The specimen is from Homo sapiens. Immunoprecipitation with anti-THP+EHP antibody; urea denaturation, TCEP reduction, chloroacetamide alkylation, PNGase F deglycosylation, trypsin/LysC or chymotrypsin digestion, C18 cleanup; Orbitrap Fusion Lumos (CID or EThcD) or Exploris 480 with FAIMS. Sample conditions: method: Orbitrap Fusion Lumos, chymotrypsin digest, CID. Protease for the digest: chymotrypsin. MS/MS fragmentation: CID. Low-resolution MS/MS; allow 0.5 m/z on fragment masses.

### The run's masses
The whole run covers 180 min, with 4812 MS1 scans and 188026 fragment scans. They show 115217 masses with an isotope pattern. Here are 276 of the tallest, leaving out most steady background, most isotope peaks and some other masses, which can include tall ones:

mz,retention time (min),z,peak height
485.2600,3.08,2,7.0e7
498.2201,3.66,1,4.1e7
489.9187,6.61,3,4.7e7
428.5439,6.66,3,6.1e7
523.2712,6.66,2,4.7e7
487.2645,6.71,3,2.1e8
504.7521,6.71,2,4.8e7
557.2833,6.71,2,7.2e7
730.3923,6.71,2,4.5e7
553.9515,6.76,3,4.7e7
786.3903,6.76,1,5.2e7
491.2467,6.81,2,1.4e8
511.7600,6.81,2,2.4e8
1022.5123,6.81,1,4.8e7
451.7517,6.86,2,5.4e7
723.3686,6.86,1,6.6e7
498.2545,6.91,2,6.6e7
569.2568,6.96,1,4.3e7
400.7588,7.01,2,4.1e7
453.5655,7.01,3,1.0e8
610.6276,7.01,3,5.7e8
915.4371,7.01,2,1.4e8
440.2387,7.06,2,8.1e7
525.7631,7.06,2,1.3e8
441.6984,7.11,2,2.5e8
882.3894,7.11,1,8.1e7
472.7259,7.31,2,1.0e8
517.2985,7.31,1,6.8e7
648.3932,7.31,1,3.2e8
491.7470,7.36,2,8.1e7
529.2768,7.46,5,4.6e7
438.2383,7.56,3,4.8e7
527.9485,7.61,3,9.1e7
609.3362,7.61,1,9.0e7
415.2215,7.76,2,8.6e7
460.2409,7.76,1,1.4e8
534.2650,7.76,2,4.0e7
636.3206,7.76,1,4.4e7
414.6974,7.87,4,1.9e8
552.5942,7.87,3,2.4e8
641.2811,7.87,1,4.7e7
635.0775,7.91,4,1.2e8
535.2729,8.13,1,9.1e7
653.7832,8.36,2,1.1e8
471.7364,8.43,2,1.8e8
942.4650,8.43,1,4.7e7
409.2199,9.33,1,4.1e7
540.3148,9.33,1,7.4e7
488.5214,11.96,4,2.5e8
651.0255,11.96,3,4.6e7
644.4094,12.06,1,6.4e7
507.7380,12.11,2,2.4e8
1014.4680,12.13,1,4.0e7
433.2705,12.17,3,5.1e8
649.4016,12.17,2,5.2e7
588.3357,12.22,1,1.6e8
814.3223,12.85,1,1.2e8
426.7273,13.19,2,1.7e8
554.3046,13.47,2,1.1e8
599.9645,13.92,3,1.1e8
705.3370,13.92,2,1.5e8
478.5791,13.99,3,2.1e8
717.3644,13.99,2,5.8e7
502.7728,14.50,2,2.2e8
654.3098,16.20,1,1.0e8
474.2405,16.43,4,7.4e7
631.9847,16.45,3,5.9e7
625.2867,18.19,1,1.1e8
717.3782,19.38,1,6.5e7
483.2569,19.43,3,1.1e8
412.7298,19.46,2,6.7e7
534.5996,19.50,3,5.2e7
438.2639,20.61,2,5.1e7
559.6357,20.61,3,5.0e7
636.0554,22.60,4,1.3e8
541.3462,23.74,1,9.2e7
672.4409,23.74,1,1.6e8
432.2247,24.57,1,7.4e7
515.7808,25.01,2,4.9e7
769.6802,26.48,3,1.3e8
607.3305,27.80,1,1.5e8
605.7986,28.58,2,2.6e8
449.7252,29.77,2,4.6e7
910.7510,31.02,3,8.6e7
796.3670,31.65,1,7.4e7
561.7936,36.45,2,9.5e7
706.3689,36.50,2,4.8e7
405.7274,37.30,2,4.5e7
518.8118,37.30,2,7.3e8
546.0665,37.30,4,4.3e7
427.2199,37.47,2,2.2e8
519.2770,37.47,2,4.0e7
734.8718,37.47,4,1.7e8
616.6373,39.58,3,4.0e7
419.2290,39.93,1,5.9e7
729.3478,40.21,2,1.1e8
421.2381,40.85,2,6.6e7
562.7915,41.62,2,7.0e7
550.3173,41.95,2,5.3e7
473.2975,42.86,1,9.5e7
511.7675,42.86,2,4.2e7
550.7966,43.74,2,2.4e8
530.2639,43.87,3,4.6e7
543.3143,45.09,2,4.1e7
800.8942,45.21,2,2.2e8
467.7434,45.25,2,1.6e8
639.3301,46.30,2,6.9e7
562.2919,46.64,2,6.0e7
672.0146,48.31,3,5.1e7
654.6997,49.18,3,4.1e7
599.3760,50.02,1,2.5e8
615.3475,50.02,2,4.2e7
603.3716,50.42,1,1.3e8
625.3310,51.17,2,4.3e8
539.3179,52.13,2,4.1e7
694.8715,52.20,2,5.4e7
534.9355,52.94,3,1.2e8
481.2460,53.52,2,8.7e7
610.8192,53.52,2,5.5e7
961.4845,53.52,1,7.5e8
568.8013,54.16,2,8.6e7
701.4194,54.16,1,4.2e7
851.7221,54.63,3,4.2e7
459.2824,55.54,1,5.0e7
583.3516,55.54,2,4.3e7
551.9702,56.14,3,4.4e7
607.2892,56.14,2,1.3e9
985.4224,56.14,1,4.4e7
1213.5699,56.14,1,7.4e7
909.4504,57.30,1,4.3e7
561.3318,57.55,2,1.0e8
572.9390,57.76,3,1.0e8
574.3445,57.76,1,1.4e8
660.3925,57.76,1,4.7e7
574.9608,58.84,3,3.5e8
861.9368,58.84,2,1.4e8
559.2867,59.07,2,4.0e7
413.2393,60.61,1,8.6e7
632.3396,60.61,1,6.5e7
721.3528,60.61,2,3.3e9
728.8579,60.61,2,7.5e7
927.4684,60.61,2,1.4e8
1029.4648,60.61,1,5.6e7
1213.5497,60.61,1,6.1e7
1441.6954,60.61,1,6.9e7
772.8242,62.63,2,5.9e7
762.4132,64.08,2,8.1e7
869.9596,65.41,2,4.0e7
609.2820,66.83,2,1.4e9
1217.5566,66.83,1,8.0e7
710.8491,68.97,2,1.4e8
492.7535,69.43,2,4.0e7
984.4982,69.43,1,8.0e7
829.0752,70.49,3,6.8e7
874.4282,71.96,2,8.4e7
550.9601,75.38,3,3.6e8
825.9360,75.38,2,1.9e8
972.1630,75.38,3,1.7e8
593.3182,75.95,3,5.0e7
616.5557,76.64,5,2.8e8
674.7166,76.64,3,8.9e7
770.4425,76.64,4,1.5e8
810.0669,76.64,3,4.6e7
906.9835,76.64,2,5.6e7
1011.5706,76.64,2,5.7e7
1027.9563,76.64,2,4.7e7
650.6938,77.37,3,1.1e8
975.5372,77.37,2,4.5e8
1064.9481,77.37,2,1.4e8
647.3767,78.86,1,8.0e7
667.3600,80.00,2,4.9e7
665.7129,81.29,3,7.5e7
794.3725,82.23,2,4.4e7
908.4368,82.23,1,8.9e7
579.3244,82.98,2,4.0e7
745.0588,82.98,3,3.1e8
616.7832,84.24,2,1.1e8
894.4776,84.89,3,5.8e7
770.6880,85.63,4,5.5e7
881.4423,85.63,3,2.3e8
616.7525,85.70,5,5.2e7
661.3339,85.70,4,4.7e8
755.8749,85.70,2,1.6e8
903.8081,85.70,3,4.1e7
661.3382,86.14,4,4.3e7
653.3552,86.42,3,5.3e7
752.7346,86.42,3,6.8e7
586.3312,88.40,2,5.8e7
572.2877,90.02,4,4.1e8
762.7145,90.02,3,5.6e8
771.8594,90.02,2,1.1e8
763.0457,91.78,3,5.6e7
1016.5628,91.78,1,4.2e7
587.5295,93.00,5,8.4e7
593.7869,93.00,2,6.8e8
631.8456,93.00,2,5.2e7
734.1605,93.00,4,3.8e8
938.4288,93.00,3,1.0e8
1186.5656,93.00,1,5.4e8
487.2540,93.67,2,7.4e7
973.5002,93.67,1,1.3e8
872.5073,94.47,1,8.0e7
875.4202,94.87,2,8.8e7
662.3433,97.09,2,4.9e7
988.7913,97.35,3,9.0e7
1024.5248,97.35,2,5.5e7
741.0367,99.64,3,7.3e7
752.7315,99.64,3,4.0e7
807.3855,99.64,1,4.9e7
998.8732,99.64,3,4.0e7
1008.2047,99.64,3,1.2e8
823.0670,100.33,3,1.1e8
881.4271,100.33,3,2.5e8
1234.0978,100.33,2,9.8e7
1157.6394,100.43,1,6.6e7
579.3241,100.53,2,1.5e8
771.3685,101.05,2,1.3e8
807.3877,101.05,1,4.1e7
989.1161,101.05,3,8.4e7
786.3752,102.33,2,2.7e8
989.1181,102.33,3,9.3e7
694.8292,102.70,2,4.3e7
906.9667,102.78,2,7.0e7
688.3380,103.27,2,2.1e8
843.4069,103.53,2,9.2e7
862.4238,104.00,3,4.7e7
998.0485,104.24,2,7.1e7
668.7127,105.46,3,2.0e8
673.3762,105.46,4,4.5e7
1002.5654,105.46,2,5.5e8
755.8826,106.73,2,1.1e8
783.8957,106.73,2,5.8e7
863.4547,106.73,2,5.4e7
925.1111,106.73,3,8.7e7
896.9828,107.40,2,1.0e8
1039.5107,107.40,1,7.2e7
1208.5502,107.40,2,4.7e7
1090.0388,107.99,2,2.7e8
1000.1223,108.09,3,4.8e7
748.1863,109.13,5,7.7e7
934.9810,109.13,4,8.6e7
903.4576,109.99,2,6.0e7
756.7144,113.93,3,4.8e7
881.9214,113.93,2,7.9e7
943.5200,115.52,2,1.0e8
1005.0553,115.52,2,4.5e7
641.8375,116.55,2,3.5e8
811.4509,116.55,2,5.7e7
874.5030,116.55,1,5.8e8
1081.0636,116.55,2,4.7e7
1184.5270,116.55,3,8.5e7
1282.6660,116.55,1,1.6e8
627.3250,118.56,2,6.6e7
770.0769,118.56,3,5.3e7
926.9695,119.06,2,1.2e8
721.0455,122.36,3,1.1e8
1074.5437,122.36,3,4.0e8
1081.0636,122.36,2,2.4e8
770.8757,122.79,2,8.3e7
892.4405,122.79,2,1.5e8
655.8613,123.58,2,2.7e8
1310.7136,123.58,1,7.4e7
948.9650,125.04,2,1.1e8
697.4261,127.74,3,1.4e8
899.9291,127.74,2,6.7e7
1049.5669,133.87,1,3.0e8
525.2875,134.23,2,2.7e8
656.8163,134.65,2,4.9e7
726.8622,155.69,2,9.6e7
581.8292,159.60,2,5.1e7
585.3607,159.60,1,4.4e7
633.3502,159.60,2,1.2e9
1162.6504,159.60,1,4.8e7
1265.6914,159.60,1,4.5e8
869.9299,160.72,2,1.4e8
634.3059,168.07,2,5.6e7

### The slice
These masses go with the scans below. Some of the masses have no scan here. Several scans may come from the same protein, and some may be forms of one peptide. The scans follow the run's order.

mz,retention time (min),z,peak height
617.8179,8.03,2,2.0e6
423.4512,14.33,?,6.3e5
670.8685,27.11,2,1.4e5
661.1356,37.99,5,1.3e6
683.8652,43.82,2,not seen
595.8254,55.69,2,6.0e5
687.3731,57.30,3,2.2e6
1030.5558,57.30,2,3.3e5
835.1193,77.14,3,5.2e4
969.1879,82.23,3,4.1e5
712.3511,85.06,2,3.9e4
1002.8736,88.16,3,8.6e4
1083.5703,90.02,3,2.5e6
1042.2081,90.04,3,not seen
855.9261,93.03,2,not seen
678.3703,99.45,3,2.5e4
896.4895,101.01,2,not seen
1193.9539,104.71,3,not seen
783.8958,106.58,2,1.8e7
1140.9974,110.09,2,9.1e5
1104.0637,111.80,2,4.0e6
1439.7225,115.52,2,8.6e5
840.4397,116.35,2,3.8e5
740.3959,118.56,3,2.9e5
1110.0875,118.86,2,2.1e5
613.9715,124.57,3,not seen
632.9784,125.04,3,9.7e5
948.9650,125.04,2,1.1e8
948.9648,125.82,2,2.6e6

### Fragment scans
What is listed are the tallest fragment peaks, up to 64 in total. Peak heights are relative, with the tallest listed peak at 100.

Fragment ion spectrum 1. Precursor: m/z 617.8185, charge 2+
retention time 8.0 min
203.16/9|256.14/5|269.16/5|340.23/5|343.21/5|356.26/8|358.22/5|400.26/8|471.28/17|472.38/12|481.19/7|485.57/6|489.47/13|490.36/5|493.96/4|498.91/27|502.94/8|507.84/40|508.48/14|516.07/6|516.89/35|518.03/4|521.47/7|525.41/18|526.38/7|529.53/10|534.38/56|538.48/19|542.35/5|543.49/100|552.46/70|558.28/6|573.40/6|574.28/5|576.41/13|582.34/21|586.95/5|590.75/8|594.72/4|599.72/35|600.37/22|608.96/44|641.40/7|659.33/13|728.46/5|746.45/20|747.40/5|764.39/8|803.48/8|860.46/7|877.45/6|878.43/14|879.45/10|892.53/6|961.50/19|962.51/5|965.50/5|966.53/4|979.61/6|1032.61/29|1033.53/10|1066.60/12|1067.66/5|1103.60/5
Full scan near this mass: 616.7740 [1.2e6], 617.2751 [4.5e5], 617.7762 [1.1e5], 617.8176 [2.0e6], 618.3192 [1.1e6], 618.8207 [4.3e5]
Fragment matches: y2 +AL at 203.16, y6 at 489.47, y7 +S at 576.41, y9 +ST at 764.39, y10 +K at 892.53, y11 +S at 979.61, y12 +S at 1066.60, y13^2+ +P at 582.34, b4 at 343.21, b5 +K at 471.28, b7 +ST at 659.33, b8 +S at 746.45, b9 +G at 803.48, b10 +G at 860.46, b11 +T at 961.50, b12 +A at 1032.61, b12^2+ at 516.89, b13 +A at 1103.60, b13^2+ at 552.46, y4-NH3 at 358.22, b7-H2O at 641.40, b8-H2O at 728.46, b13-H2O^2+ at 543.49, precursor-H2O^2+ at 608.96, b8 isotope at 747.40, b12 isotope at 1033.53, y12 isotope at 1067.66
Best match: APSSKSTSGGTAAL (99%)
From: Immunoglobulin gamma-1 heavy chain (P0DOX5) (or a close relative)

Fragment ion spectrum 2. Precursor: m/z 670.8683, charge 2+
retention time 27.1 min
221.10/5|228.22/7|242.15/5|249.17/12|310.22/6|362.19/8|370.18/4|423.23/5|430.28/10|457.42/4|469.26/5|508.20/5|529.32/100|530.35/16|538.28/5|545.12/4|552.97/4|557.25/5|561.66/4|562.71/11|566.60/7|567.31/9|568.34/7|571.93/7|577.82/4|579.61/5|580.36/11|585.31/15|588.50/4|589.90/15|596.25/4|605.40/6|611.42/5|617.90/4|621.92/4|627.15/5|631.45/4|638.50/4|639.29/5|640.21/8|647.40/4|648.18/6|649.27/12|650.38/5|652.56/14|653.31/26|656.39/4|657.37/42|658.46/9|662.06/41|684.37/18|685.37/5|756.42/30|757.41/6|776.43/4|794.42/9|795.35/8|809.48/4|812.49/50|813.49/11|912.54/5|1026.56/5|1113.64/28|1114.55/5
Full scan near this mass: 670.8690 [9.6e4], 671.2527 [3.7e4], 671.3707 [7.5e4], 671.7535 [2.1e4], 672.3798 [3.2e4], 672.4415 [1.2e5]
Fragment matches: y5 at 529.32, y6 +Q at 657.37, y7 +V at 756.42, y9 +GV at 912.54, y11 +GG at 1026.56, y12 +S at 1113.64, b2 +VQ at 228.22, b7 at 585.31, b8 +V at 684.37, b9 +Q at 812.49, y6-H2O at 639.29, b6-NH3 at 469.26, b7-H2O at 567.31, b9-H2O at 794.42, a8 at 656.39, precursor-H2O^2+ at 662.06, y5 isotope at 530.35, y6 isotope at 658.46, b8 isotope at 685.37, y7 isotope at 757.41, b9 isotope at 813.49, y12 isotope at 1114.55
Best match: VQSGGGVVQPGRSL (99%)
From: Immunoglobulin gamma-1 heavy chain (P0DOX5)

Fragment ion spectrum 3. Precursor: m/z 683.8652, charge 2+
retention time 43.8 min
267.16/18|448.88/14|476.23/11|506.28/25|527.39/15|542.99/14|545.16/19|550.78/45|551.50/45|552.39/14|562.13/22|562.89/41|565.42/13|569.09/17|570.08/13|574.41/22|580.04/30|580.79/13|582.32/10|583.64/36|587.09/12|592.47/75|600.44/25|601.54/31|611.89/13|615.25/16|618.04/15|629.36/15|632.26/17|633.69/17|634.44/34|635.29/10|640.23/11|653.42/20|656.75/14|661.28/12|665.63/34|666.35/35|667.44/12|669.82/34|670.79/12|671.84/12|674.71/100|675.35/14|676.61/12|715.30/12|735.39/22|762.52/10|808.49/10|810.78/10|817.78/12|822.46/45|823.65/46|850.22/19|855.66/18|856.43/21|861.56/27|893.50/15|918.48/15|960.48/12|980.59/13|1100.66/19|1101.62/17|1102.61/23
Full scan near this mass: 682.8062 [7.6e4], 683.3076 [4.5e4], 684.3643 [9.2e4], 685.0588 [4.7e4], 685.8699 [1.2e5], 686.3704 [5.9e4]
Fragment matches: y5 at 506.28, y6 +K at 634.44, y7 +T at 735.39, y8 +S at 822.46, y9 +A at 893.50, y10 +S at 980.59, b7 at 632.26, b9 +TK at 861.56, b10 +G at 918.48, b12 +PS at 1102.61, b13^2+ +V at 601.54, b6-H2O at 527.39, b8-H2O at 715.30, precursor-H2O^2+ at 674.71, y6 isotope at 635.29
Best match: VTVSSASTKGPSVF (99%)
From: Immunoglobulin gamma-1 heavy chain (P0DOX5)

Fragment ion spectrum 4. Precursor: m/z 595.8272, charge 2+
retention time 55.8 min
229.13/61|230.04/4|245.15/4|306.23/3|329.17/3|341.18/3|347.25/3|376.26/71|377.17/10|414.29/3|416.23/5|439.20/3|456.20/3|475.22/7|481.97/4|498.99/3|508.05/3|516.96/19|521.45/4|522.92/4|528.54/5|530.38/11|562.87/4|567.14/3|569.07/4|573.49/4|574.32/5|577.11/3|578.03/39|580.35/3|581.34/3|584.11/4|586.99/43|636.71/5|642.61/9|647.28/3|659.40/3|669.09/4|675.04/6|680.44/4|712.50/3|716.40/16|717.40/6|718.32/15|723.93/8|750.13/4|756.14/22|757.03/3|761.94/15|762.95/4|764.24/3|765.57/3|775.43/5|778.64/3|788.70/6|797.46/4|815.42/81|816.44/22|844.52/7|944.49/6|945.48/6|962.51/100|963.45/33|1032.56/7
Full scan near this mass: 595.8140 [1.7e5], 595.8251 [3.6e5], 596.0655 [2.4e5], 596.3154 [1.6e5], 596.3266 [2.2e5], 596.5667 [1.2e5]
Fragment matches: y2 +PL at 229.13, y3 +F at 376.26, y6 +PSV at 659.40, y8 +KG at 844.52, y10 +ST at 1032.56, y10^2+ at 516.96, b4 at 347.25, b9 at 815.42, b10 +F at 962.51, b11^2+ +P at 530.38, b4-H2O at 329.17, b9-H2O at 797.46, b10-H2O at 944.49, y7 or b8 at 716.40, precursor-H2O^2+ at 586.99, y3 isotope at 377.17, b9 isotope at 816.44, b10 isotope at 963.45
Best match: SASTKGPSVFPL (99%)
From: Immunoglobulin gamma-1 heavy chain (P0DOX5)

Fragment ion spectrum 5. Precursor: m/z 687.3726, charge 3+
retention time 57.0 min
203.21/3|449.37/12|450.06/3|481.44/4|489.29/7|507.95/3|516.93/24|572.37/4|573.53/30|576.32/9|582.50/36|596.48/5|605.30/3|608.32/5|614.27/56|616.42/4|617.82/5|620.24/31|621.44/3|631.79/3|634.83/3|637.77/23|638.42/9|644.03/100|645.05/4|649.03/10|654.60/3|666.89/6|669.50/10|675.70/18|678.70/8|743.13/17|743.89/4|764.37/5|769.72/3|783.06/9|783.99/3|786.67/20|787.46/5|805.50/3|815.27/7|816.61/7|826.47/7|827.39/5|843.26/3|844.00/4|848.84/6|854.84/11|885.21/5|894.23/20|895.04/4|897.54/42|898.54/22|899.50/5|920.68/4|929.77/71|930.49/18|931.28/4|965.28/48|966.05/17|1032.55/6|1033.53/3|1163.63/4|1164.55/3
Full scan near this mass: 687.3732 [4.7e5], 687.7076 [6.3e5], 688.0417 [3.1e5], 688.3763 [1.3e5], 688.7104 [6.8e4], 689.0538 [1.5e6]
Compared with scan 1, the neutral mass is about 825.47 Da heavier. Shared peaks include that scan's y2, y6, y7, y9 and y13^2+. Moved by the same mass, divided by the ion's charge: that scan's b12^2+ to 929.77 (b20^2+ here), b13^2+ to 965.28 (b21^2+ here).
Fragment matches: y2 +AL at 203.21, y6 at 489.29, y7 +S at 576.32, y9 +ST at 764.37, y13 at 1163.63, y13^2+ at 582.50, y14^2+ +A at 617.82, b6 at 616.42, b8 +PL at 826.47, b9 +A at 897.54, b9^2+ at 449.37, b13^2+ at 649.03, b15^2+ +ST at 743.13, b16^2+ +S at 786.67, b19^2+ +GGT at 894.23, b20^2+ +A at 929.77, b20^3+ at 620.24, b21^2+ +A at 965.28, b21^3+ at 644.03, y13-H2O^2+ at 573.53, b9 isotope at 898.54, y13 isotope at 1164.55
Best match: KGPSVFPLAPSSKSTSGGTAAL (99%)
From: Immunoglobulin gamma-1 heavy chain (P0DOX5) (or a close relative)

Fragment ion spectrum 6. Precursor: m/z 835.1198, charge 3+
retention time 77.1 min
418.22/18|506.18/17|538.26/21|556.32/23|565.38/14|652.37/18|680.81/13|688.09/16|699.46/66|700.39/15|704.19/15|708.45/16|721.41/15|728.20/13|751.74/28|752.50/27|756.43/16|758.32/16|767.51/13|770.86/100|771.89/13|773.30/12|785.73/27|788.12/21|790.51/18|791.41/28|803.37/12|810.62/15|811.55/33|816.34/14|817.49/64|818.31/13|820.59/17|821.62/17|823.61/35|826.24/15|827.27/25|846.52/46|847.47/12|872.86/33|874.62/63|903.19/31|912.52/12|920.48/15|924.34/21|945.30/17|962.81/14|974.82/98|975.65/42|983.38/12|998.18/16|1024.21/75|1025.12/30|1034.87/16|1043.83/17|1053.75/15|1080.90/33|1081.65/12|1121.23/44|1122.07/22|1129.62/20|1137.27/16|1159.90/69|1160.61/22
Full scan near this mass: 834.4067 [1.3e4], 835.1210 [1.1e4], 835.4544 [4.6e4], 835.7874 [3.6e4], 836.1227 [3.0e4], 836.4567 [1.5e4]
Fragment matches: y4 at 418.22, y7 +PLA at 699.46, y8 +F at 846.52, y11 +PSV at 1129.62, y14^2+ +TKG at 708.45, y18^2+ at 874.62, y19^2+ +V at 924.34, y20^2+ +T at 974.82, y21^2+ +V at 1024.21, y22^2+ +L at 1080.90, y24^2+ +GT at 1159.90, b6 at 556.32, b8 +TV at 756.43, b15^2+ at 688.09, b19^2+ at 903.19, b22^2+ +PLA at 1043.83, b6-H2O at 538.26, b10-H2O at 912.52, y7 isotope at 700.39, y8 isotope at 847.47
Best match: GQGTLVTVSSASTKGPSVFPLAPSSK (99%)
From: Immunoglobulin gamma-1 heavy chain (P0DOX5)

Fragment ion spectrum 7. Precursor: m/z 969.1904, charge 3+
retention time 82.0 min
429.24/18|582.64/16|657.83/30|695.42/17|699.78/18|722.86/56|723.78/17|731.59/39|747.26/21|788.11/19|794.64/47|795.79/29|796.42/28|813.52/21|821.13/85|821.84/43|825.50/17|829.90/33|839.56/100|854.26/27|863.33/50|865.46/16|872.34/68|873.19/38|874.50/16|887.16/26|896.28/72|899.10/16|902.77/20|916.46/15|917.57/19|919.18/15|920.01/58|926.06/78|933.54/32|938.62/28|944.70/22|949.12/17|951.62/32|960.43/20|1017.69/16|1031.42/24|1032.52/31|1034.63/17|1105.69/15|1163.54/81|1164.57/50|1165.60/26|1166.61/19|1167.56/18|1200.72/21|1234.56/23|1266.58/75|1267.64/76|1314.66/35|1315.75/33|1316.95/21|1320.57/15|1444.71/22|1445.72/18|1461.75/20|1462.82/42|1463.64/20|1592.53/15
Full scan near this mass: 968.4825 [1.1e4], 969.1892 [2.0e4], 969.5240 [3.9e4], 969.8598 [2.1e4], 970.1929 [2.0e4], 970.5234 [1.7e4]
Relative to scan 5, this peptide measures about 845.45 Da heavier. Shared peaks include that scan's y13 and y13^2+. Moved by the same mass, divided by the ion's charge: that scan's b6 to 1461.75 (b15 here), b9^2+ to 872.34 (b18^2+ here).
Fragment matches: y13 at 1163.54, y13^2+ at 582.64, y14 +A at 1234.56, y16 +PL at 1444.71, y16^2+ at 722.86, y17^2+ +F at 796.42, b11 at 1031.42, b14 +PSV at 1314.66, b14^2+ at 657.83, b15 +F at 1461.75, b15^2+ at 731.59, b18^2+ +PLA at 872.34, b27^2+ at 1266.58, y10-H2O at 874.50, y13 isotope at 1164.57, b14 isotope at 1315.75, y16 isotope at 1445.72
Best match: LVTVSSASTKGPSVFPLAPSSKSTSGGTAAL (90%)
From: Immunoglobulin gamma-1 heavy chain (P0DOX5)

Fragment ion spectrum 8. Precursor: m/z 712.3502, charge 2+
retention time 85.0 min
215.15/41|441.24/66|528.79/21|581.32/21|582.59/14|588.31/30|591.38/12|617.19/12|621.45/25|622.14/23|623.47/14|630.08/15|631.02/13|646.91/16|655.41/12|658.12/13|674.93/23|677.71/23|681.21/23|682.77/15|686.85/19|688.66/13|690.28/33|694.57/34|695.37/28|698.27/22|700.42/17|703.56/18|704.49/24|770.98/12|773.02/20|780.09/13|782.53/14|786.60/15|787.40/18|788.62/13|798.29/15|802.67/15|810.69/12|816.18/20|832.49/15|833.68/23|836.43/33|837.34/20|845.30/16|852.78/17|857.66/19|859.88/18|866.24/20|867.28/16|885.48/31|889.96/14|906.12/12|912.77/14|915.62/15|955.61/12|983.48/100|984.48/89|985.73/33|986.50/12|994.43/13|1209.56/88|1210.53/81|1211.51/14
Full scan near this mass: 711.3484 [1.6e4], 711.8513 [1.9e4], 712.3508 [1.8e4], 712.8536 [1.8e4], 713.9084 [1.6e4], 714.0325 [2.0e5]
Fragment matches: y2 +PV at 215.15, y4 +PE at 441.24, y5 +F at 588.31, y8 +KDY at 994.43, b7 at 836.43, b8 +F at 983.48, b10 +PE at 1209.56, b6-H2O at 655.41, precursor-H2O^2+ at 703.56, b7 isotope at 837.34, b10 isotope at 1210.53
Best match: GC(cam)LVKDYFPEPV (90%)
From: Immunoglobulin gamma-1 heavy chain (P0DOX5) (or a close relative)

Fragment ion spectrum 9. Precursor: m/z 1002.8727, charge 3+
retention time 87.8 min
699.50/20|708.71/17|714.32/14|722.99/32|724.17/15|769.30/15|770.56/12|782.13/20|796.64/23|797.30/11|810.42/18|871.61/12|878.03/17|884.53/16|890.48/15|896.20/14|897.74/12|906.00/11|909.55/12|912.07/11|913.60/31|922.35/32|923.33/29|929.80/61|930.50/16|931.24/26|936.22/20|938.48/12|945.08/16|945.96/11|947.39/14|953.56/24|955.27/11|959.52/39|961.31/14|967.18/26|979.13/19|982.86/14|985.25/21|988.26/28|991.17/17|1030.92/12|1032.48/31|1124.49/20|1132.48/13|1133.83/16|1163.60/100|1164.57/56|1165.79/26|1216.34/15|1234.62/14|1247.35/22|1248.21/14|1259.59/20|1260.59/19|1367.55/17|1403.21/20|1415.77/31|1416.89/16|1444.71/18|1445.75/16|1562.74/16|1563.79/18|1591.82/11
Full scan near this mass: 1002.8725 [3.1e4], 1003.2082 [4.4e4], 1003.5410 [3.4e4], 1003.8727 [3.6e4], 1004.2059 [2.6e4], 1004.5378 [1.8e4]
Against scan 7, the neutral mass is about 101.05 Da heavier. Shared peaks include scan 7's y13, y14, y16, y16^2+ and y17^2+. Shifted by that mass, divided by the ion's charge: that scan's b11 to 1132.48 (b12 here), b14 to 1415.77 (b15 here), b15 to 1562.74 (b16 here), b15^2+ to 782.13 (b16^2+ here).
Fragment matches: y13 at 1163.60, y14 +A at 1234.62, y16 +PL at 1444.71, y16^2+ at 722.99, y17 +F at 1591.82, y17^2+ at 796.64, y20^2+ +PSV at 938.48, y22^2+ +KG at 1030.92, y24^2+ +ST at 1124.49, y27^2+ +SSA at 1247.35, b10 at 947.39, b12 +KG at 1132.48, b15 +PSV at 1415.77, b16 +F at 1562.74, b16^2+ at 782.13, b19^2+ +PLA at 922.35, b25^2+ at 1216.34, b26^2+ +S at 1259.59, b29^2+ +GGT at 1367.55, b31^3+ +AA at 959.52, b19-H2O^2+ at 913.60, y13 isotope at 1164.57, b15 isotope at 1416.89, y16 isotope at 1445.75, b16 isotope at 1563.79
Best match: TLVTVSSASTKGPSVFPLAPSSKSTSGGTAAL (90%)
From: Immunoglobulin gamma-1 heavy chain (P0DOX5)

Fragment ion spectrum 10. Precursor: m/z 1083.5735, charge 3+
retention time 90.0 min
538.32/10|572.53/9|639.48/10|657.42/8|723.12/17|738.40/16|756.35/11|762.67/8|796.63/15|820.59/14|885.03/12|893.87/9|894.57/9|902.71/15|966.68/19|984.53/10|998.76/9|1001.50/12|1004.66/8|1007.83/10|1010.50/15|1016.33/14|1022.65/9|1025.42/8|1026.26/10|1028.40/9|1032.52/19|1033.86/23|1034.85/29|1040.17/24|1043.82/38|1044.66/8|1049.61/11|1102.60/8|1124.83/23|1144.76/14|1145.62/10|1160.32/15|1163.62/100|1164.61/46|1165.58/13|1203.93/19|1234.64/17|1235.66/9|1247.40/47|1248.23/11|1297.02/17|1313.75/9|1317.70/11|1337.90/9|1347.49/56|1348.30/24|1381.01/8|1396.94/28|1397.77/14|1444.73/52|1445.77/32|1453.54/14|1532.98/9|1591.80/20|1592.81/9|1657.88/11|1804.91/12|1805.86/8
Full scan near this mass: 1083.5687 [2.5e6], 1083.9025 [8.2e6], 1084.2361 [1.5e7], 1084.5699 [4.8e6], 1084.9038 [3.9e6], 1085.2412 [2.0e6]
Relative to scan 9, the neutral mass is about 242.10 Da heavier. Recurring here: that scan's y13, y14, y16, y17, y17^2+, y24^2+ and y27^2+. Moved by the same mass, divided by the ion's charge: that scan's b15 to 1657.88 (b18 here), b16 to 1804.91 (b19 here), b19^2+ to 1043.82 (b22^2+ here), b26^2+ to 1381.01 (b29^2+ here), b31^3+ to 1040.17 (b34^3+ here).
Fragment matches: y13 at 1163.62, y14 +A at 1234.64, y16 +PL at 1444.73, y17 +F at 1591.80, y17^2+ at 796.63, y21^2+ at 966.68, y24^2+ +STK at 1124.83, y25^2+ +A at 1160.32, y26^2+ +S at 1203.93, y27^2+ +S at 1247.40, y29^2+ +TV at 1347.49, y30^2+ +V at 1396.94, y31^2+ +L at 1453.54, b7 at 657.42, b8 +V at 756.35, b11 +SSA at 1001.50, b14 +STK at 1317.70, b18 at 1657.88, b19 +F at 1804.91, b22^2+ +PLA at 1043.82, b29^2+ at 1381.01, b34^3+ at 1040.17, b6-H2O at 538.32, b8-H2O at 738.40, b11-NH3 at 984.53, b18-H2O^2+ at 820.59, y13 isotope at 1164.61, y14 isotope at 1235.66, y16 isotope at 1445.77, y17 isotope at 1592.81, b19 isotope at 1805.86
Best match: GQGTLVTVSSASTKGPSVFPLAPSSKSTSGGTAAL (90%)
From: Immunoglobulin gamma-1 heavy chain (P0DOX5)

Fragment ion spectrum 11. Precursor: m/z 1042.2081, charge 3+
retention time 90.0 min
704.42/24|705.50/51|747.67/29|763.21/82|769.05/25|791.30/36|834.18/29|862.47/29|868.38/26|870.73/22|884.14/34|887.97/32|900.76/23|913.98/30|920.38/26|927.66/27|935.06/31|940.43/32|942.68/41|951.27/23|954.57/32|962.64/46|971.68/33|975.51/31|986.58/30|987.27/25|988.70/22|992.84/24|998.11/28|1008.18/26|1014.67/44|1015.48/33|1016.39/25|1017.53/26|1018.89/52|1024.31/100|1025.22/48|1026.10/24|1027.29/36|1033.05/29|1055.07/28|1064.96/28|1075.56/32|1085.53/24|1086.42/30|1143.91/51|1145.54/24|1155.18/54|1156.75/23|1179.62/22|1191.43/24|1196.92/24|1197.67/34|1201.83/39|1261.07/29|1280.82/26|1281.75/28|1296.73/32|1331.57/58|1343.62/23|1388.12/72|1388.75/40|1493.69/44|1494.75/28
Fragment matches: y7 at 705.50, y16 at 1493.69, y16^2+ at 747.67, y28^3+ at 884.14, b13 at 1201.83, b20^2+ at 951.27, b24^3+ at 769.05, b29^2+ at 1331.57, b30^2+ +L at 1388.12, b32^3+ +GC(cam) at 998.11, b12-NH3 at 1085.53, y19^2+ or b29^3+ at 887.97, y16 isotope at 1494.75
Best match: VTVSSASTKGPSVFPLAPSSKSTSGGTAALGC(cam)L as its M+2 isotope (80%) / none of these (20%)
From: Immunoglobulin gamma-1 heavy chain (P0DOX5), if the peptide is right

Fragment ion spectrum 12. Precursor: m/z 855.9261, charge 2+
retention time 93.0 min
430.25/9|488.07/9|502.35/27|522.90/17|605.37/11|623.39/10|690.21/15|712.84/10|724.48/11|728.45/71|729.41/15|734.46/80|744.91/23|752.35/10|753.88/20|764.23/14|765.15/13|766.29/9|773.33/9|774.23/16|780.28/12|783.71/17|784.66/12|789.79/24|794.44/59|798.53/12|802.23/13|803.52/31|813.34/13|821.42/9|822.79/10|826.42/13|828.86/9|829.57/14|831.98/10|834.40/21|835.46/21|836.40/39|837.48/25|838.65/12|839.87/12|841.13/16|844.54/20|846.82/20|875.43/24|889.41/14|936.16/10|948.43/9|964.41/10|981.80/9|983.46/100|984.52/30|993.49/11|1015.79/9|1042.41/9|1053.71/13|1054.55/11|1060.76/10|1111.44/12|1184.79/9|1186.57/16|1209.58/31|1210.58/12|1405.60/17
Against scan 8, the neutral mass is about 287.15 Da heavier. Recurring here: that scan's b7, b8 and b10. Moved by the same mass: scan 8's y2 to 502.35 (y5 here), y4 to 728.45 (y7 here), y5 to 875.43 (y8 here).
Fragment matches: y5 at 502.35, y7 +PE at 728.45, y8 +F at 875.43, b4 at 430.25, b7 +KDY at 836.40, b8 +F at 983.46, b10 +PE at 1209.58, b12 +PV at 1405.60, b14^2+ +TV at 803.52, precursor-H2O^2+ at 846.82, y7 isotope at 729.41, b7 isotope at 837.48, b8 isotope at 984.52, b10 isotope at 1210.58
Best match: GC(cam)LVKDYFPEPVTVS (99%)
From: Immunoglobulin gamma-1 heavy chain (P0DOX5) (or a close relative)

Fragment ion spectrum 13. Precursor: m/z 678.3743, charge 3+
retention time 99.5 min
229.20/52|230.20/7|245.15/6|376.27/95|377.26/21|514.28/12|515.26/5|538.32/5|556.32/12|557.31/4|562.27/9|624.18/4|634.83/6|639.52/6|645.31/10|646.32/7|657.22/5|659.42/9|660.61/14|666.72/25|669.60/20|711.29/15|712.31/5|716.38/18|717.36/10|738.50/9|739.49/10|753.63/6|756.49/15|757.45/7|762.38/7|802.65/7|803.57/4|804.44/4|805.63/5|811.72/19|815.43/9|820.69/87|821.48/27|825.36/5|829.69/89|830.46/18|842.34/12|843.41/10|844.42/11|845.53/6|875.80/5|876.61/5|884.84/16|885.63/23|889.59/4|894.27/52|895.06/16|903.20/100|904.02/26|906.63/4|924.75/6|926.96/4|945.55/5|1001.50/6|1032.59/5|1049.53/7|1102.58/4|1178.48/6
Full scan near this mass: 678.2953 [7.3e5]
Against scan 6, the neutral mass is about 470.24 Da lighter. Recurring here: that scan's b6, b8 and b19^2+. Moved by the same mass, divided by the ion's charge: that scan's y7 to 229.20 (y2 here), y8 to 376.27 (y3 here), y11 to 659.42 (y6 here), y24^2+ to 924.75 (y19^2+ here).
Fragment matches: y2 +PL at 229.20, y3 +F at 376.27, y5 +SV at 562.27, y6 +P at 659.42, y7 +G at 716.38, y8 +K at 844.42, y9 +T at 945.55, y10 +S at 1032.59, y19^2+ at 924.75, b6 at 556.32, b8 +TV at 756.49, b11 +SSA at 1001.50, b18^2+ at 829.69, b19^2+ +F at 903.20, b6-H2O at 538.32, b8-H2O at 738.50, b18-H2O^2+ at 820.69, b19-H2O^2+ at 894.27, y15^2+ or b8-NH3 at 739.49, y3 isotope at 377.26, b6 isotope at 557.31, y7 isotope at 717.36, b8 isotope at 757.45
Best match: GQGTLVTVSSASTKGPSVFPL (90%)
From: Immunoglobulin gamma-1 heavy chain (P0DOX5)

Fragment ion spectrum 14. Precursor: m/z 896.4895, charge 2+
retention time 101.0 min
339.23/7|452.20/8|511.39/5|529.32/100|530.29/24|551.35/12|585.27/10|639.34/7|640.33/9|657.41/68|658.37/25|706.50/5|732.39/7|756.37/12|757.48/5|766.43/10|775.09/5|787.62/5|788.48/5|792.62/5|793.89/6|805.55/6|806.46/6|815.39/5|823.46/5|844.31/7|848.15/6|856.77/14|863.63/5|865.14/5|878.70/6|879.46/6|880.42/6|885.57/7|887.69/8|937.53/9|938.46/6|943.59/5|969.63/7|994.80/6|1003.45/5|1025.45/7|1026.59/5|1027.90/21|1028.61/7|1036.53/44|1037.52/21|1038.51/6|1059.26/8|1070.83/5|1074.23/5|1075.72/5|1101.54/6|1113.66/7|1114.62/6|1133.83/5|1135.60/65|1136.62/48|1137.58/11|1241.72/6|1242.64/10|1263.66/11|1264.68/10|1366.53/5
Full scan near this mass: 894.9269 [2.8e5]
Relative to scan 2, this peptide measures about 451.24 Da heavier. Recurring here: that scan's y5, y6, y7 and y12. Moved by the same mass: that scan's b7 to 1036.53 (b11 here), b8 to 1135.60 (b12 here), b9 to 1263.66 (b13 here).
Fragment matches: y5 at 529.32, y6 +Q at 657.41, y7 +V at 756.37, y10 +GGV at 969.63, y12 +SG at 1113.66, y13 +Q at 1241.72, b3 +(pyro)-QVQ at 339.23, b4 +L at 452.20, b5 +V at 551.35, b7 +QS at 766.43, b8 +G at 823.46, b9 +G at 880.42, b10 +G at 937.53, b11 +V at 1036.53, b12 +V at 1135.60, b13 +Q at 1263.66, y5-H2O at 511.39, y6-H2O at 639.34, y6-NH3 at 640.33, b8-H2O at 805.55, b8-NH3 at 806.46, precursor-H2O^2+ at 887.69, y5 isotope at 530.29, y6 isotope at 658.37, y7 isotope at 757.48, b10 isotope at 938.46, b11 isotope at 1037.52, y12 isotope at 1114.62, b12 isotope at 1136.62, b13 isotope at 1264.68
Best match: (pyro)-QVQLVQSGGGVVQPGRSL (99%)
From: Immunoglobulin gamma-1 heavy chain (P0DOX5)

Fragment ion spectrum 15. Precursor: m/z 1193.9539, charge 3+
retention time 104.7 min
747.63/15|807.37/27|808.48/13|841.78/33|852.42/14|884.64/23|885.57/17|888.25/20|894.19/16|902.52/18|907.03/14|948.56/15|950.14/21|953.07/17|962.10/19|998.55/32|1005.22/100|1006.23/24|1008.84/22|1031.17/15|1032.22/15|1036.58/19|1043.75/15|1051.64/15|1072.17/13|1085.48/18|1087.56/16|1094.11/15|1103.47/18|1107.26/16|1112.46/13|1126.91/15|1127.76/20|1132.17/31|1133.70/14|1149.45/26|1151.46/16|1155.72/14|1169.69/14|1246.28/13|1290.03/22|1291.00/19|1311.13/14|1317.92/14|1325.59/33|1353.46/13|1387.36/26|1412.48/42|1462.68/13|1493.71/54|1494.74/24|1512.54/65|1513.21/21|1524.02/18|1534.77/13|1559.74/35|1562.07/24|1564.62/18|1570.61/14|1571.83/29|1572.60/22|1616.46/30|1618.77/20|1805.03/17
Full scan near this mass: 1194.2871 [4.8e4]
Fragment matches: y16 at 1493.71, y16^2+ at 747.63, y17 +A at 1564.62, y19^2+ +PL at 888.25, y23^2+ at 1103.47, y26^2+ +TKG at 1246.28, y27^2+ +S at 1290.03, y28^2+ +A at 1325.59, y30^2+ +SS at 1412.48, y32^2+ +TV at 1512.54, y33^2+ +V at 1562.07, y34^2+ +L at 1618.77, b19 at 1805.03, b22^2+ +PLA at 1043.75, b33^2+ at 1524.02, b34^2+ +A at 1559.74, b19-H2O^2+ at 894.19, y16 isotope at 1494.74
Best match: GQGTLVTVSSASTKGPSVFPLAPSSKSTSGGTAALGC(cam)L as its M+1 isotope (90%)
From: Immunoglobulin gamma-1 heavy chain (P0DOX5)

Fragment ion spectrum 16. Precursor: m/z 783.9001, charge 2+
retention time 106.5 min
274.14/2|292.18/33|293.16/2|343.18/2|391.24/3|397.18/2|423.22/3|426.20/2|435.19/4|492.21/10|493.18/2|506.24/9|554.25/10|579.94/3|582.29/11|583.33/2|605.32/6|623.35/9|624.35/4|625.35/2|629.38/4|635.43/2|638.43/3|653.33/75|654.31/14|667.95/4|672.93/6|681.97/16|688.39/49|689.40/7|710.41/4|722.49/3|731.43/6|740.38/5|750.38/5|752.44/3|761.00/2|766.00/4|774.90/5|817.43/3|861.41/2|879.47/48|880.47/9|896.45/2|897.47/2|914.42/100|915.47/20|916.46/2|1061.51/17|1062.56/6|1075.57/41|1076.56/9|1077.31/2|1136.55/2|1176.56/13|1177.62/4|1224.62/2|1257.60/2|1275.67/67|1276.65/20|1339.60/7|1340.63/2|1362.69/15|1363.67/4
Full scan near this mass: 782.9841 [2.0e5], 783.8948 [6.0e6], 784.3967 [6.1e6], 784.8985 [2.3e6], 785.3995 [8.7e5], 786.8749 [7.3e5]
Fragment matches: y2 +SW at 292.18, y3 +V at 391.24, y4 +T at 492.21, y6 +PV at 688.39, y7 +E at 817.43, y8 +P at 914.42, y9 +F at 1061.51, y10 +Y at 1224.62, y11 +D at 1339.60, b3 +VKD at 343.18, b4 +Y at 506.24, b5 +F at 653.33, b6 +P at 750.38, b7 +E at 879.47, b9 +PV at 1075.57, b10 +T at 1176.56, b11 +V at 1275.67, b12 +S at 1362.69, b12^2+ at 681.97, y2-H2O at 274.14, y8-H2O at 896.45, b5-H2O at 635.43, b7-H2O at 861.41, b11-H2O at 1257.60, precursor-H2O^2+ at 774.90, y4 isotope at 493.18, b5 isotope at 654.31, y6 isotope at 689.40, b7 isotope at 880.47, y8-H2O isotope at 897.47, y8 isotope at 915.47, y9 isotope at 1062.56, b9 isotope at 1076.56, b10 isotope at 1177.62, b11 isotope at 1276.65, y11 isotope at 1340.63, b12 isotope at 1363.67
Best match: VKDYFPEPVTVSW (99%)
From: Immunoglobulin gamma-1 heavy chain (P0DOX5) (or a close relative)

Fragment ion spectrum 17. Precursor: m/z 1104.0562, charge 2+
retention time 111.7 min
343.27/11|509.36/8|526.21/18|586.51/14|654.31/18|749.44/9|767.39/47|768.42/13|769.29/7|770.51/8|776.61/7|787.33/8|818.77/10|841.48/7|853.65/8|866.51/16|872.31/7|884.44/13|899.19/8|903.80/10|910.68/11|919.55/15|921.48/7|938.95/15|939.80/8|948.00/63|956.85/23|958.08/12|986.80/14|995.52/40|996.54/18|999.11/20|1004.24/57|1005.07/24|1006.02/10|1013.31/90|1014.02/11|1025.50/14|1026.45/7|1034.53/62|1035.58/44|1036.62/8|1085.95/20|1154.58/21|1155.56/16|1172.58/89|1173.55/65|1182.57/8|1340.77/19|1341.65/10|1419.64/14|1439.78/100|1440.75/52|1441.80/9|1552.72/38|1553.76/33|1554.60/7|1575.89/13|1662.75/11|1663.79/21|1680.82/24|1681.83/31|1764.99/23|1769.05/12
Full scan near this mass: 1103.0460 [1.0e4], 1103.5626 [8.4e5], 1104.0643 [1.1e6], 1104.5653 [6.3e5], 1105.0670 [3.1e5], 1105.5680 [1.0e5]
Fragment matches: y6 at 654.31, y7 +L at 767.39, y8 +V at 866.51, y10 +PA at 1034.53, y13 +HTF at 1419.64, y15 +GV at 1575.89, y16 +S at 1662.75, y18^2+ +LT at 938.95, b9 at 787.33, b11 +HT at 1025.50, b12 +F at 1172.58, b14 +PA at 1340.77, b15 +V at 1439.78, b16 +L at 1552.72, b17 +Q at 1680.82, b18^2+ +S at 884.44, b21^2+ +SGL at 1013.31, y7-H2O at 749.44, b9-NH3 at 770.51, b12-H2O at 1154.58, b17-NH3 at 1663.79, y5 or b6-H2O at 526.21, y7 isotope at 768.42, b11 isotope at 1026.45, y10 isotope at 1035.58, b12 isotope at 1173.55, b14 isotope at 1341.65, b15 isotope at 1440.75, b16 isotope at 1553.76, b17 isotope at 1681.83
Best match: NSGALTSGVHTFPAVLQSSGLY as its M+1 isotope (70%) / N(deam)SGALTSGVHTFPAVLQSSGLY (15%) / none of these (15%)
From: Immunoglobulin gamma-1 heavy chain (P0DOX5) (or a close relative)

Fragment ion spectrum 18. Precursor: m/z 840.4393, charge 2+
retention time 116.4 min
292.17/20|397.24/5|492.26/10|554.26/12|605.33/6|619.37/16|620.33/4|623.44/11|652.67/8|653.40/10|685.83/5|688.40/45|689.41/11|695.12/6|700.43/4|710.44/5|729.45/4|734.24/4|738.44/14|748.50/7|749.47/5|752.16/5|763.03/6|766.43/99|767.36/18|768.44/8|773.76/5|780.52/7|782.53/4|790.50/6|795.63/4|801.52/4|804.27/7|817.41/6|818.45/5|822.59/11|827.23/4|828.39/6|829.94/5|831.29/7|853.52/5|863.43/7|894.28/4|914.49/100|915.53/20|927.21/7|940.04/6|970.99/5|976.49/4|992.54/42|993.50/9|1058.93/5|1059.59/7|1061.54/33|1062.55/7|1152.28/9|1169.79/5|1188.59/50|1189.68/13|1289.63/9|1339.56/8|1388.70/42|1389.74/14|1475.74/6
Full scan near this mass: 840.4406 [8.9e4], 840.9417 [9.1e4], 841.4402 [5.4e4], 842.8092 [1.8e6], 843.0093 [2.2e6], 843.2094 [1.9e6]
Relative to scan 16, this peptide measures about 113.08 Da heavier. Shared peaks include that scan's y2, y4, y6, y7, y8, y9 and y11. Shifted by that mass: that scan's b4 to 619.37 (b5 here), b5 to 766.43 (b6 here), b6 to 863.43 (b7 here), b7 to 992.54 (b8 here), b9 to 1188.59 (b10 here).
Fragment matches: y2 +SW at 292.17, y4 +TV at 492.26, y6 +PV at 688.40, y7 +E at 817.41, y8 +P at 914.49, y9 +F at 1061.54, y11 +DY at 1339.56, b5 at 619.37, b6 +F at 766.43, b7 +P at 863.43, b8 +E at 992.54, b10 +PV at 1188.59, b11 +T at 1289.63, b12 +V at 1388.70, b13 +S at 1475.74, b6-H2O at 748.50, a6 at 738.44, b5 isotope at 620.33, y6 isotope at 689.41, b6 isotope at 767.36, y8 isotope at 915.53, b8 isotope at 993.50, y9 isotope at 1062.55, b10 isotope at 1189.68, b12 isotope at 1389.74
Best match: LVKDYFPEPVTVSW (99%)
From: Immunoglobulin gamma-1 heavy chain (P0DOX5) (or a close relative)

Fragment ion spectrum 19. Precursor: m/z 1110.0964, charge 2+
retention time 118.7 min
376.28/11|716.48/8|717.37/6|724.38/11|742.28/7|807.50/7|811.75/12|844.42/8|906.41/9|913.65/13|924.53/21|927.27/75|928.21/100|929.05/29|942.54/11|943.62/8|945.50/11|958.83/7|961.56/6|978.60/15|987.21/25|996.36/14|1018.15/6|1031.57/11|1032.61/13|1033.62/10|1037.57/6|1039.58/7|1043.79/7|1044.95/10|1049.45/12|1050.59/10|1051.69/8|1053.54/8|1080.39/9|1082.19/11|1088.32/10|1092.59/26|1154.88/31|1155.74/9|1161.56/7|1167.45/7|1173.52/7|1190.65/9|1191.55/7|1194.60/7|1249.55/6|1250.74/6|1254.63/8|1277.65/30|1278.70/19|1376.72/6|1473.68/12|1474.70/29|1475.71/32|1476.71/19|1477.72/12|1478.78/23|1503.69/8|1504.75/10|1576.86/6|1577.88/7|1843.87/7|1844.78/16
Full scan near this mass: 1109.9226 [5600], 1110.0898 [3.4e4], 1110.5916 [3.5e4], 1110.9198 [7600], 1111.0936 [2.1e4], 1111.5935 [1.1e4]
Compared with scan 13, the neutral mass is about 186.08 Da heavier. Recurring here: that scan's y3, y7, y8, y9 and y10. Moved by the same mass: that scan's b6 to 742.28 (b7 here), b8 to 942.54 (b9 here).
Fragment matches: y3 +FPL at 376.28, y7 at 716.48, y8 +K at 844.42, y9 +T at 945.50, y10 +S at 1032.61, y12 +SA at 1190.65, y13 +S at 1277.65, y14 +V at 1376.72, y16 +VT at 1576.86, b7 at 742.28, b9 +TV at 942.54, b15 at 1503.69, b19 at 1843.87, y12-NH3 at 1173.52, b7-H2O at 724.38, a15 at 1475.71, b9-H2O or y19^2+ at 924.53, b9 isotope at 943.62, y10 isotope at 1033.62, y12 isotope at 1191.55, y13 isotope at 1278.70, y16 isotope at 1577.88
Best match: WGQGTLVTVSSASTKGPSVFPL (90%)
From: Immunoglobulin gamma-1 heavy chain (P0DOX5)

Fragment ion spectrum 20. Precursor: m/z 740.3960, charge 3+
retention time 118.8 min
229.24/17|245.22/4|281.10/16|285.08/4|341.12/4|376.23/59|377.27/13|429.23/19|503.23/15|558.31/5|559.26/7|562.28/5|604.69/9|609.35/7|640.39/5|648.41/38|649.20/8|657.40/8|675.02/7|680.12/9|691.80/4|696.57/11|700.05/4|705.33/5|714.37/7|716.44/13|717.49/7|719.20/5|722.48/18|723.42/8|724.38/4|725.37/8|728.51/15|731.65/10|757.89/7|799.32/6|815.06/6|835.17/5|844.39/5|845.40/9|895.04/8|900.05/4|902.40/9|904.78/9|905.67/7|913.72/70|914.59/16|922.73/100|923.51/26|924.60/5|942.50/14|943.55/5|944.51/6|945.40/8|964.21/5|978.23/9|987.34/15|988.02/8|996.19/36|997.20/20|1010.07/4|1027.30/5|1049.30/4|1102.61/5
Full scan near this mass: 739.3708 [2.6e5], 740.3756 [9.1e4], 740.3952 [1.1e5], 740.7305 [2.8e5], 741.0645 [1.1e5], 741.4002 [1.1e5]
The same neutral mass as scan 19, in a different charge state and at about the same time. The peaks in common include scan 19's b9, y3 and y7.
Fragment matches: y2 +PL at 229.24, y3 +F at 376.23, y5 +SV at 562.28, y7 +GP at 716.44, y17^2+ at 845.40, b4 at 429.23, b9 at 942.50, b19^2+ at 922.73, b20^2+ +F at 996.19, b7-NH3 at 725.37, b19-H2O^2+ at 913.72, y3 isotope at 377.27, y7 isotope at 717.49, b9 isotope at 943.55
Best match: WGQGTLVTVSSASTKGPSVFPL (90%)
From: Immunoglobulin gamma-1 heavy chain (P0DOX5)

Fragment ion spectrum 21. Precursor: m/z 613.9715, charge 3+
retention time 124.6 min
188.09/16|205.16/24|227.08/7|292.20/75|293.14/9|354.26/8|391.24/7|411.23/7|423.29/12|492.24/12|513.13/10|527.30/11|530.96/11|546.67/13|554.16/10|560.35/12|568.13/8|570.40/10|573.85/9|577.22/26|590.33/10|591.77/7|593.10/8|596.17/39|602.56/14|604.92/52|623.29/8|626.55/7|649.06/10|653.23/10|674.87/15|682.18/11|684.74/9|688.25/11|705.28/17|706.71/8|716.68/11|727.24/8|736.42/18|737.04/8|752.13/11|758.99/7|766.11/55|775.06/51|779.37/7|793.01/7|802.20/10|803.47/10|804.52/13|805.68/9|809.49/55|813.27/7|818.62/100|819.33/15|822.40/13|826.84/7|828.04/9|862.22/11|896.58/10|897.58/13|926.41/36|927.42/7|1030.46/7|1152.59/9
Relative to scan 18, the neutral mass is about 160.03 Da heavier. Recurring here: scan 18's y2, y4 and y6. Shifted by that mass: scan 18's b5 to 779.37 (b6 here), b6 to 926.41 (b7 here), b8 to 1152.59 (b9 here).
Fragment matches: y1 +W at 205.16, y2 +S at 292.20, y3 +V at 391.24, y4 +T at 492.24, y6 +PV at 688.25, b6 at 779.37, b7 +F at 926.41, b9 +PE at 1152.59, b9^2+ at 577.22, b11^2+ +PV at 674.87, b13^2+ +TV at 775.06, b14^2+ +S at 818.62, b13-H2O^2+ at 766.11, b14-H2O^2+ at 809.49, b7 isotope at 927.42
Best match: C(cam)LVKDYFPEPVTVSW (99%)
From: Immunoglobulin gamma-1 heavy chain (P0DOX5) (or a close relative)

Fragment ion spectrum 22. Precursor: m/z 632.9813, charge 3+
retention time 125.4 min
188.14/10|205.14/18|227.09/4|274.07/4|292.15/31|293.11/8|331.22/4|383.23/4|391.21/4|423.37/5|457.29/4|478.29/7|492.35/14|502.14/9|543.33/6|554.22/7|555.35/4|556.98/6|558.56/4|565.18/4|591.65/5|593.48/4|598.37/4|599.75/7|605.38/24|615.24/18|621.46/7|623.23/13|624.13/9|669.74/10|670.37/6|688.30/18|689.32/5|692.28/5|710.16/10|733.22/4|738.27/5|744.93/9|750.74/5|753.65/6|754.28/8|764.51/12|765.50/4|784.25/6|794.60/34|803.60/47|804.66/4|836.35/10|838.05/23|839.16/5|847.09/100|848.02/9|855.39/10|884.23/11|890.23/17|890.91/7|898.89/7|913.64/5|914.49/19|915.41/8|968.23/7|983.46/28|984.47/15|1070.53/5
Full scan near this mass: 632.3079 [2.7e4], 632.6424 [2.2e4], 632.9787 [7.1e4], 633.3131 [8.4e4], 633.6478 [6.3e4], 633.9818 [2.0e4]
Against scan 21, the neutral mass is about 57.03 Da heavier. Recurring here: scan 21's y1, y2, y3 and y6. Shifted by that mass, divided by the ion's charge: that scan's b6 to 836.35 (b7 here), b7 to 983.46 (b8 here), b9^2+ to 605.38 (b10^2+ here), b13^2+ to 803.60 (b14^2+ here), b14^2+ to 847.09 (b15^2+ here).
Fragment matches: y1 +W at 205.14, y2 +S at 292.15, y3 +V at 391.21, y6 +PVT at 688.30, y8 +PE at 914.49, b3 +GC(cam)L at 331.22, b7 at 836.35, b8 +F at 983.46, b10^2+ +PE at 605.38, b13^2+ +PVT at 754.28, b14^2+ +V at 803.60, b15^2+ +S at 847.09, y2-H2O at 274.07, y6-H2O at 670.37, b13-H2O^2+ at 744.93, b14-H2O^2+ at 794.60, b15-H2O^2+ at 838.05, y4 or b8^2+ at 492.35, y6 isotope at 689.32, y8 isotope at 915.41, b8 isotope at 984.47
Best match: GC(cam)LVKDYFPEPVTVSW (99%)
From: Immunoglobulin gamma-1 heavy chain (P0DOX5) (or a close relative)

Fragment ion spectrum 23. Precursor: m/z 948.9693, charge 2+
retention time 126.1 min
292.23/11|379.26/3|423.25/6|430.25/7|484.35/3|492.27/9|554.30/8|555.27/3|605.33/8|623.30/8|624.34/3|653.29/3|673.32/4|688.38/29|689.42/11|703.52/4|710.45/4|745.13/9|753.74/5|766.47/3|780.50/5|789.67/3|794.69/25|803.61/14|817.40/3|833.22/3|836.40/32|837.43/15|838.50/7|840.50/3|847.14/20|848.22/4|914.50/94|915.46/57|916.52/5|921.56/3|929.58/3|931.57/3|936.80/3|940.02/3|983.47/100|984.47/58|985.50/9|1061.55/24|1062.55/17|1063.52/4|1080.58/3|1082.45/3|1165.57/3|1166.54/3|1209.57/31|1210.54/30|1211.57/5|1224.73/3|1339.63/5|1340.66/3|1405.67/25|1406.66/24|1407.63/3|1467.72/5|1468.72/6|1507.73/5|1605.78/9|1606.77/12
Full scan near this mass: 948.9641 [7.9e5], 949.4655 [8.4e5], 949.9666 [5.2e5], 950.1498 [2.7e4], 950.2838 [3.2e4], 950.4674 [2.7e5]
Same neutral mass as scan 22, in a different charge state. Recurring here: that scan's b7, b8, b10^2+, b14^2+, b15^2+, y2, y6 and y8.
Fragment matches: y2 +SW at 292.23, y4 +TV at 492.27, y6 +PV at 688.38, y7 +E at 817.40, y8 +P at 914.50, y9 +F at 1061.55, y10 +Y at 1224.73, y11 +D at 1339.63, y12 +K at 1467.72, y14^2+ +LV at 840.50, b4 at 430.25, b6 +KD at 673.32, b7 +Y at 836.40, b8 +F at 983.47, b9 +P at 1080.58, b10 +E at 1209.57, b10^2+ at 605.33, b12 +PV at 1405.67, b14 +TV at 1605.78, b14^2+ at 803.61, b15^2+ +S at 847.14, precursor-H2O^2+ at 940.02, y6 isotope at 689.42, b7 isotope at 837.43, y8 isotope at 915.46, b8 isotope at 984.47, y11 isotope at 1340.66, b12 isotope at 1406.66, y12 isotope at 1468.72
Best match: GC(cam)LVKDYFPEPVTVSW (99%)
From: Immunoglobulin gamma-1 heavy chain (P0DOX5) (or a close relative)

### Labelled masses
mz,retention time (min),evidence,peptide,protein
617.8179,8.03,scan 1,APSSKSTSGGTAAL,Immunoglobulin gamma-1 heavy chain (P0DOX5) (or a close relative)
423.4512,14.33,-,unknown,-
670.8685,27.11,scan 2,VQSGGGVVQPGRSL,Immunoglobulin gamma-1 heavy chain (P0DOX5)
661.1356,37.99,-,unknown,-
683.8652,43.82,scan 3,VTVSSASTKGPSVF,Immunoglobulin gamma-1 heavy chain (P0DOX5)
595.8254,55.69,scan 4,SASTKGPSVFPL,Immunoglobulin gamma-1 heavy chain (P0DOX5)
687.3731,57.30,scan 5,KGPSVFPLAPSSKSTSGGTAAL,Immunoglobulin gamma-1 heavy chain (P0DOX5) (or a close relative)
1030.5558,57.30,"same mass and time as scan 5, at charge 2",KGPSVFPLAPSSKSTSGGTAAL,Immunoglobulin gamma-1 heavy chain (P0DOX5) (or a close relative)
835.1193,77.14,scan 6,GQGTLVTVSSASTKGPSVFPLAPSSK,Immunoglobulin gamma-1 heavy chain (P0DOX5)
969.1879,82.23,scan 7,LVTVSSASTKGPSVFPLAPSSKSTSGGTAAL,Immunoglobulin gamma-1 heavy chain (P0DOX5)
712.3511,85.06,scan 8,GC(cam)LVKDYFPEPV,Immunoglobulin gamma-1 heavy chain (P0DOX5) (or a close relative)
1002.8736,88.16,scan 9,TLVTVSSASTKGPSVFPLAPSSKSTSGGTAAL,Immunoglobulin gamma-1 heavy chain (P0DOX5)
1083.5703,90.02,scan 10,GQGTLVTVSSASTKGPSVFPLAPSSKSTSGGTAAL,Immunoglobulin gamma-1 heavy chain (P0DOX5)
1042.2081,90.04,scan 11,VTVSSASTKGPSVFPLAPSSKSTSGGTAALGC(cam)L as its M+2 isotope (uncertain),"Immunoglobulin gamma-1 heavy chain (P0DOX5), if the peptide is right"
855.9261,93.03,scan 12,GC(cam)LVKDYFPEPVTVS,Immunoglobulin gamma-1 heavy chain (P0DOX5) (or a close relative)
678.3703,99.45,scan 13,GQGTLVTVSSASTKGPSVFPL,Immunoglobulin gamma-1 heavy chain (P0DOX5)
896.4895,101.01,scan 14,(pyro)-QVQLVQSGGGVVQPGRSL,Immunoglobulin gamma-1 heavy chain (P0DOX5)
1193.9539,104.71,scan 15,GQGTLVTVSSASTKGPSVFPLAPSSKSTSGGTAALGC(cam)L as its M+1 isotope,Immunoglobulin gamma-1 heavy chain (P0DOX5)
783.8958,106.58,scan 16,VKDYFPEPVTVSW,Immunoglobulin gamma-1 heavy chain (P0DOX5) (or a close relative)
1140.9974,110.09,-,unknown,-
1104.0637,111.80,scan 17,NSGALTSGVHTFPAVLQSSGLY as its M+1 isotope (modification uncertain),Immunoglobulin gamma-1 heavy chain (P0DOX5) (or a close relative)
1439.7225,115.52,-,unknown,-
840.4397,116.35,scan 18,LVKDYFPEPVTVSW,Immunoglobulin gamma-1 heavy chain (P0DOX5) (or a close relative)
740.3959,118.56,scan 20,WGQGTLVTVSSASTKGPSVFPL,Immunoglobulin gamma-1 heavy chain (P0DOX5)
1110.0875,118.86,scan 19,WGQGTLVTVSSASTKGPSVFPL,Immunoglobulin gamma-1 heavy chain (P0DOX5)
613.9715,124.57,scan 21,C(cam)LVKDYFPEPVTVSW,Immunoglobulin gamma-1 heavy chain (P0DOX5) (or a close relative)
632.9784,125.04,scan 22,GC(cam)LVKDYFPEPVTVSW,Immunoglobulin gamma-1 heavy chain (P0DOX5) (or a close relative)
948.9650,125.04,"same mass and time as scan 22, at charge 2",GC(cam)LVKDYFPEPVTVSW,Immunoglobulin gamma-1 heavy chain (P0DOX5) (or a close relative)
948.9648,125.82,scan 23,GC(cam)LVKDYFPEPVTVSW,Immunoglobulin gamma-1 heavy chain (P0DOX5) (or a close relative)

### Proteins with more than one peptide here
- Scans 1, 2, 3, 4, 5, 6, 7, 8, 9, 10, 12, 13, 14, 15, 16, 17, 18, 19, 20, 21, 22 and 23: 20 peptides of Immunoglobulin gamma-1 heavy chain (P0DOX5). These scans cover residues 1-18 and 109-182 of its 449 residues. 9 of the peptides could also come from a close relative. Scan 11 may belong here too.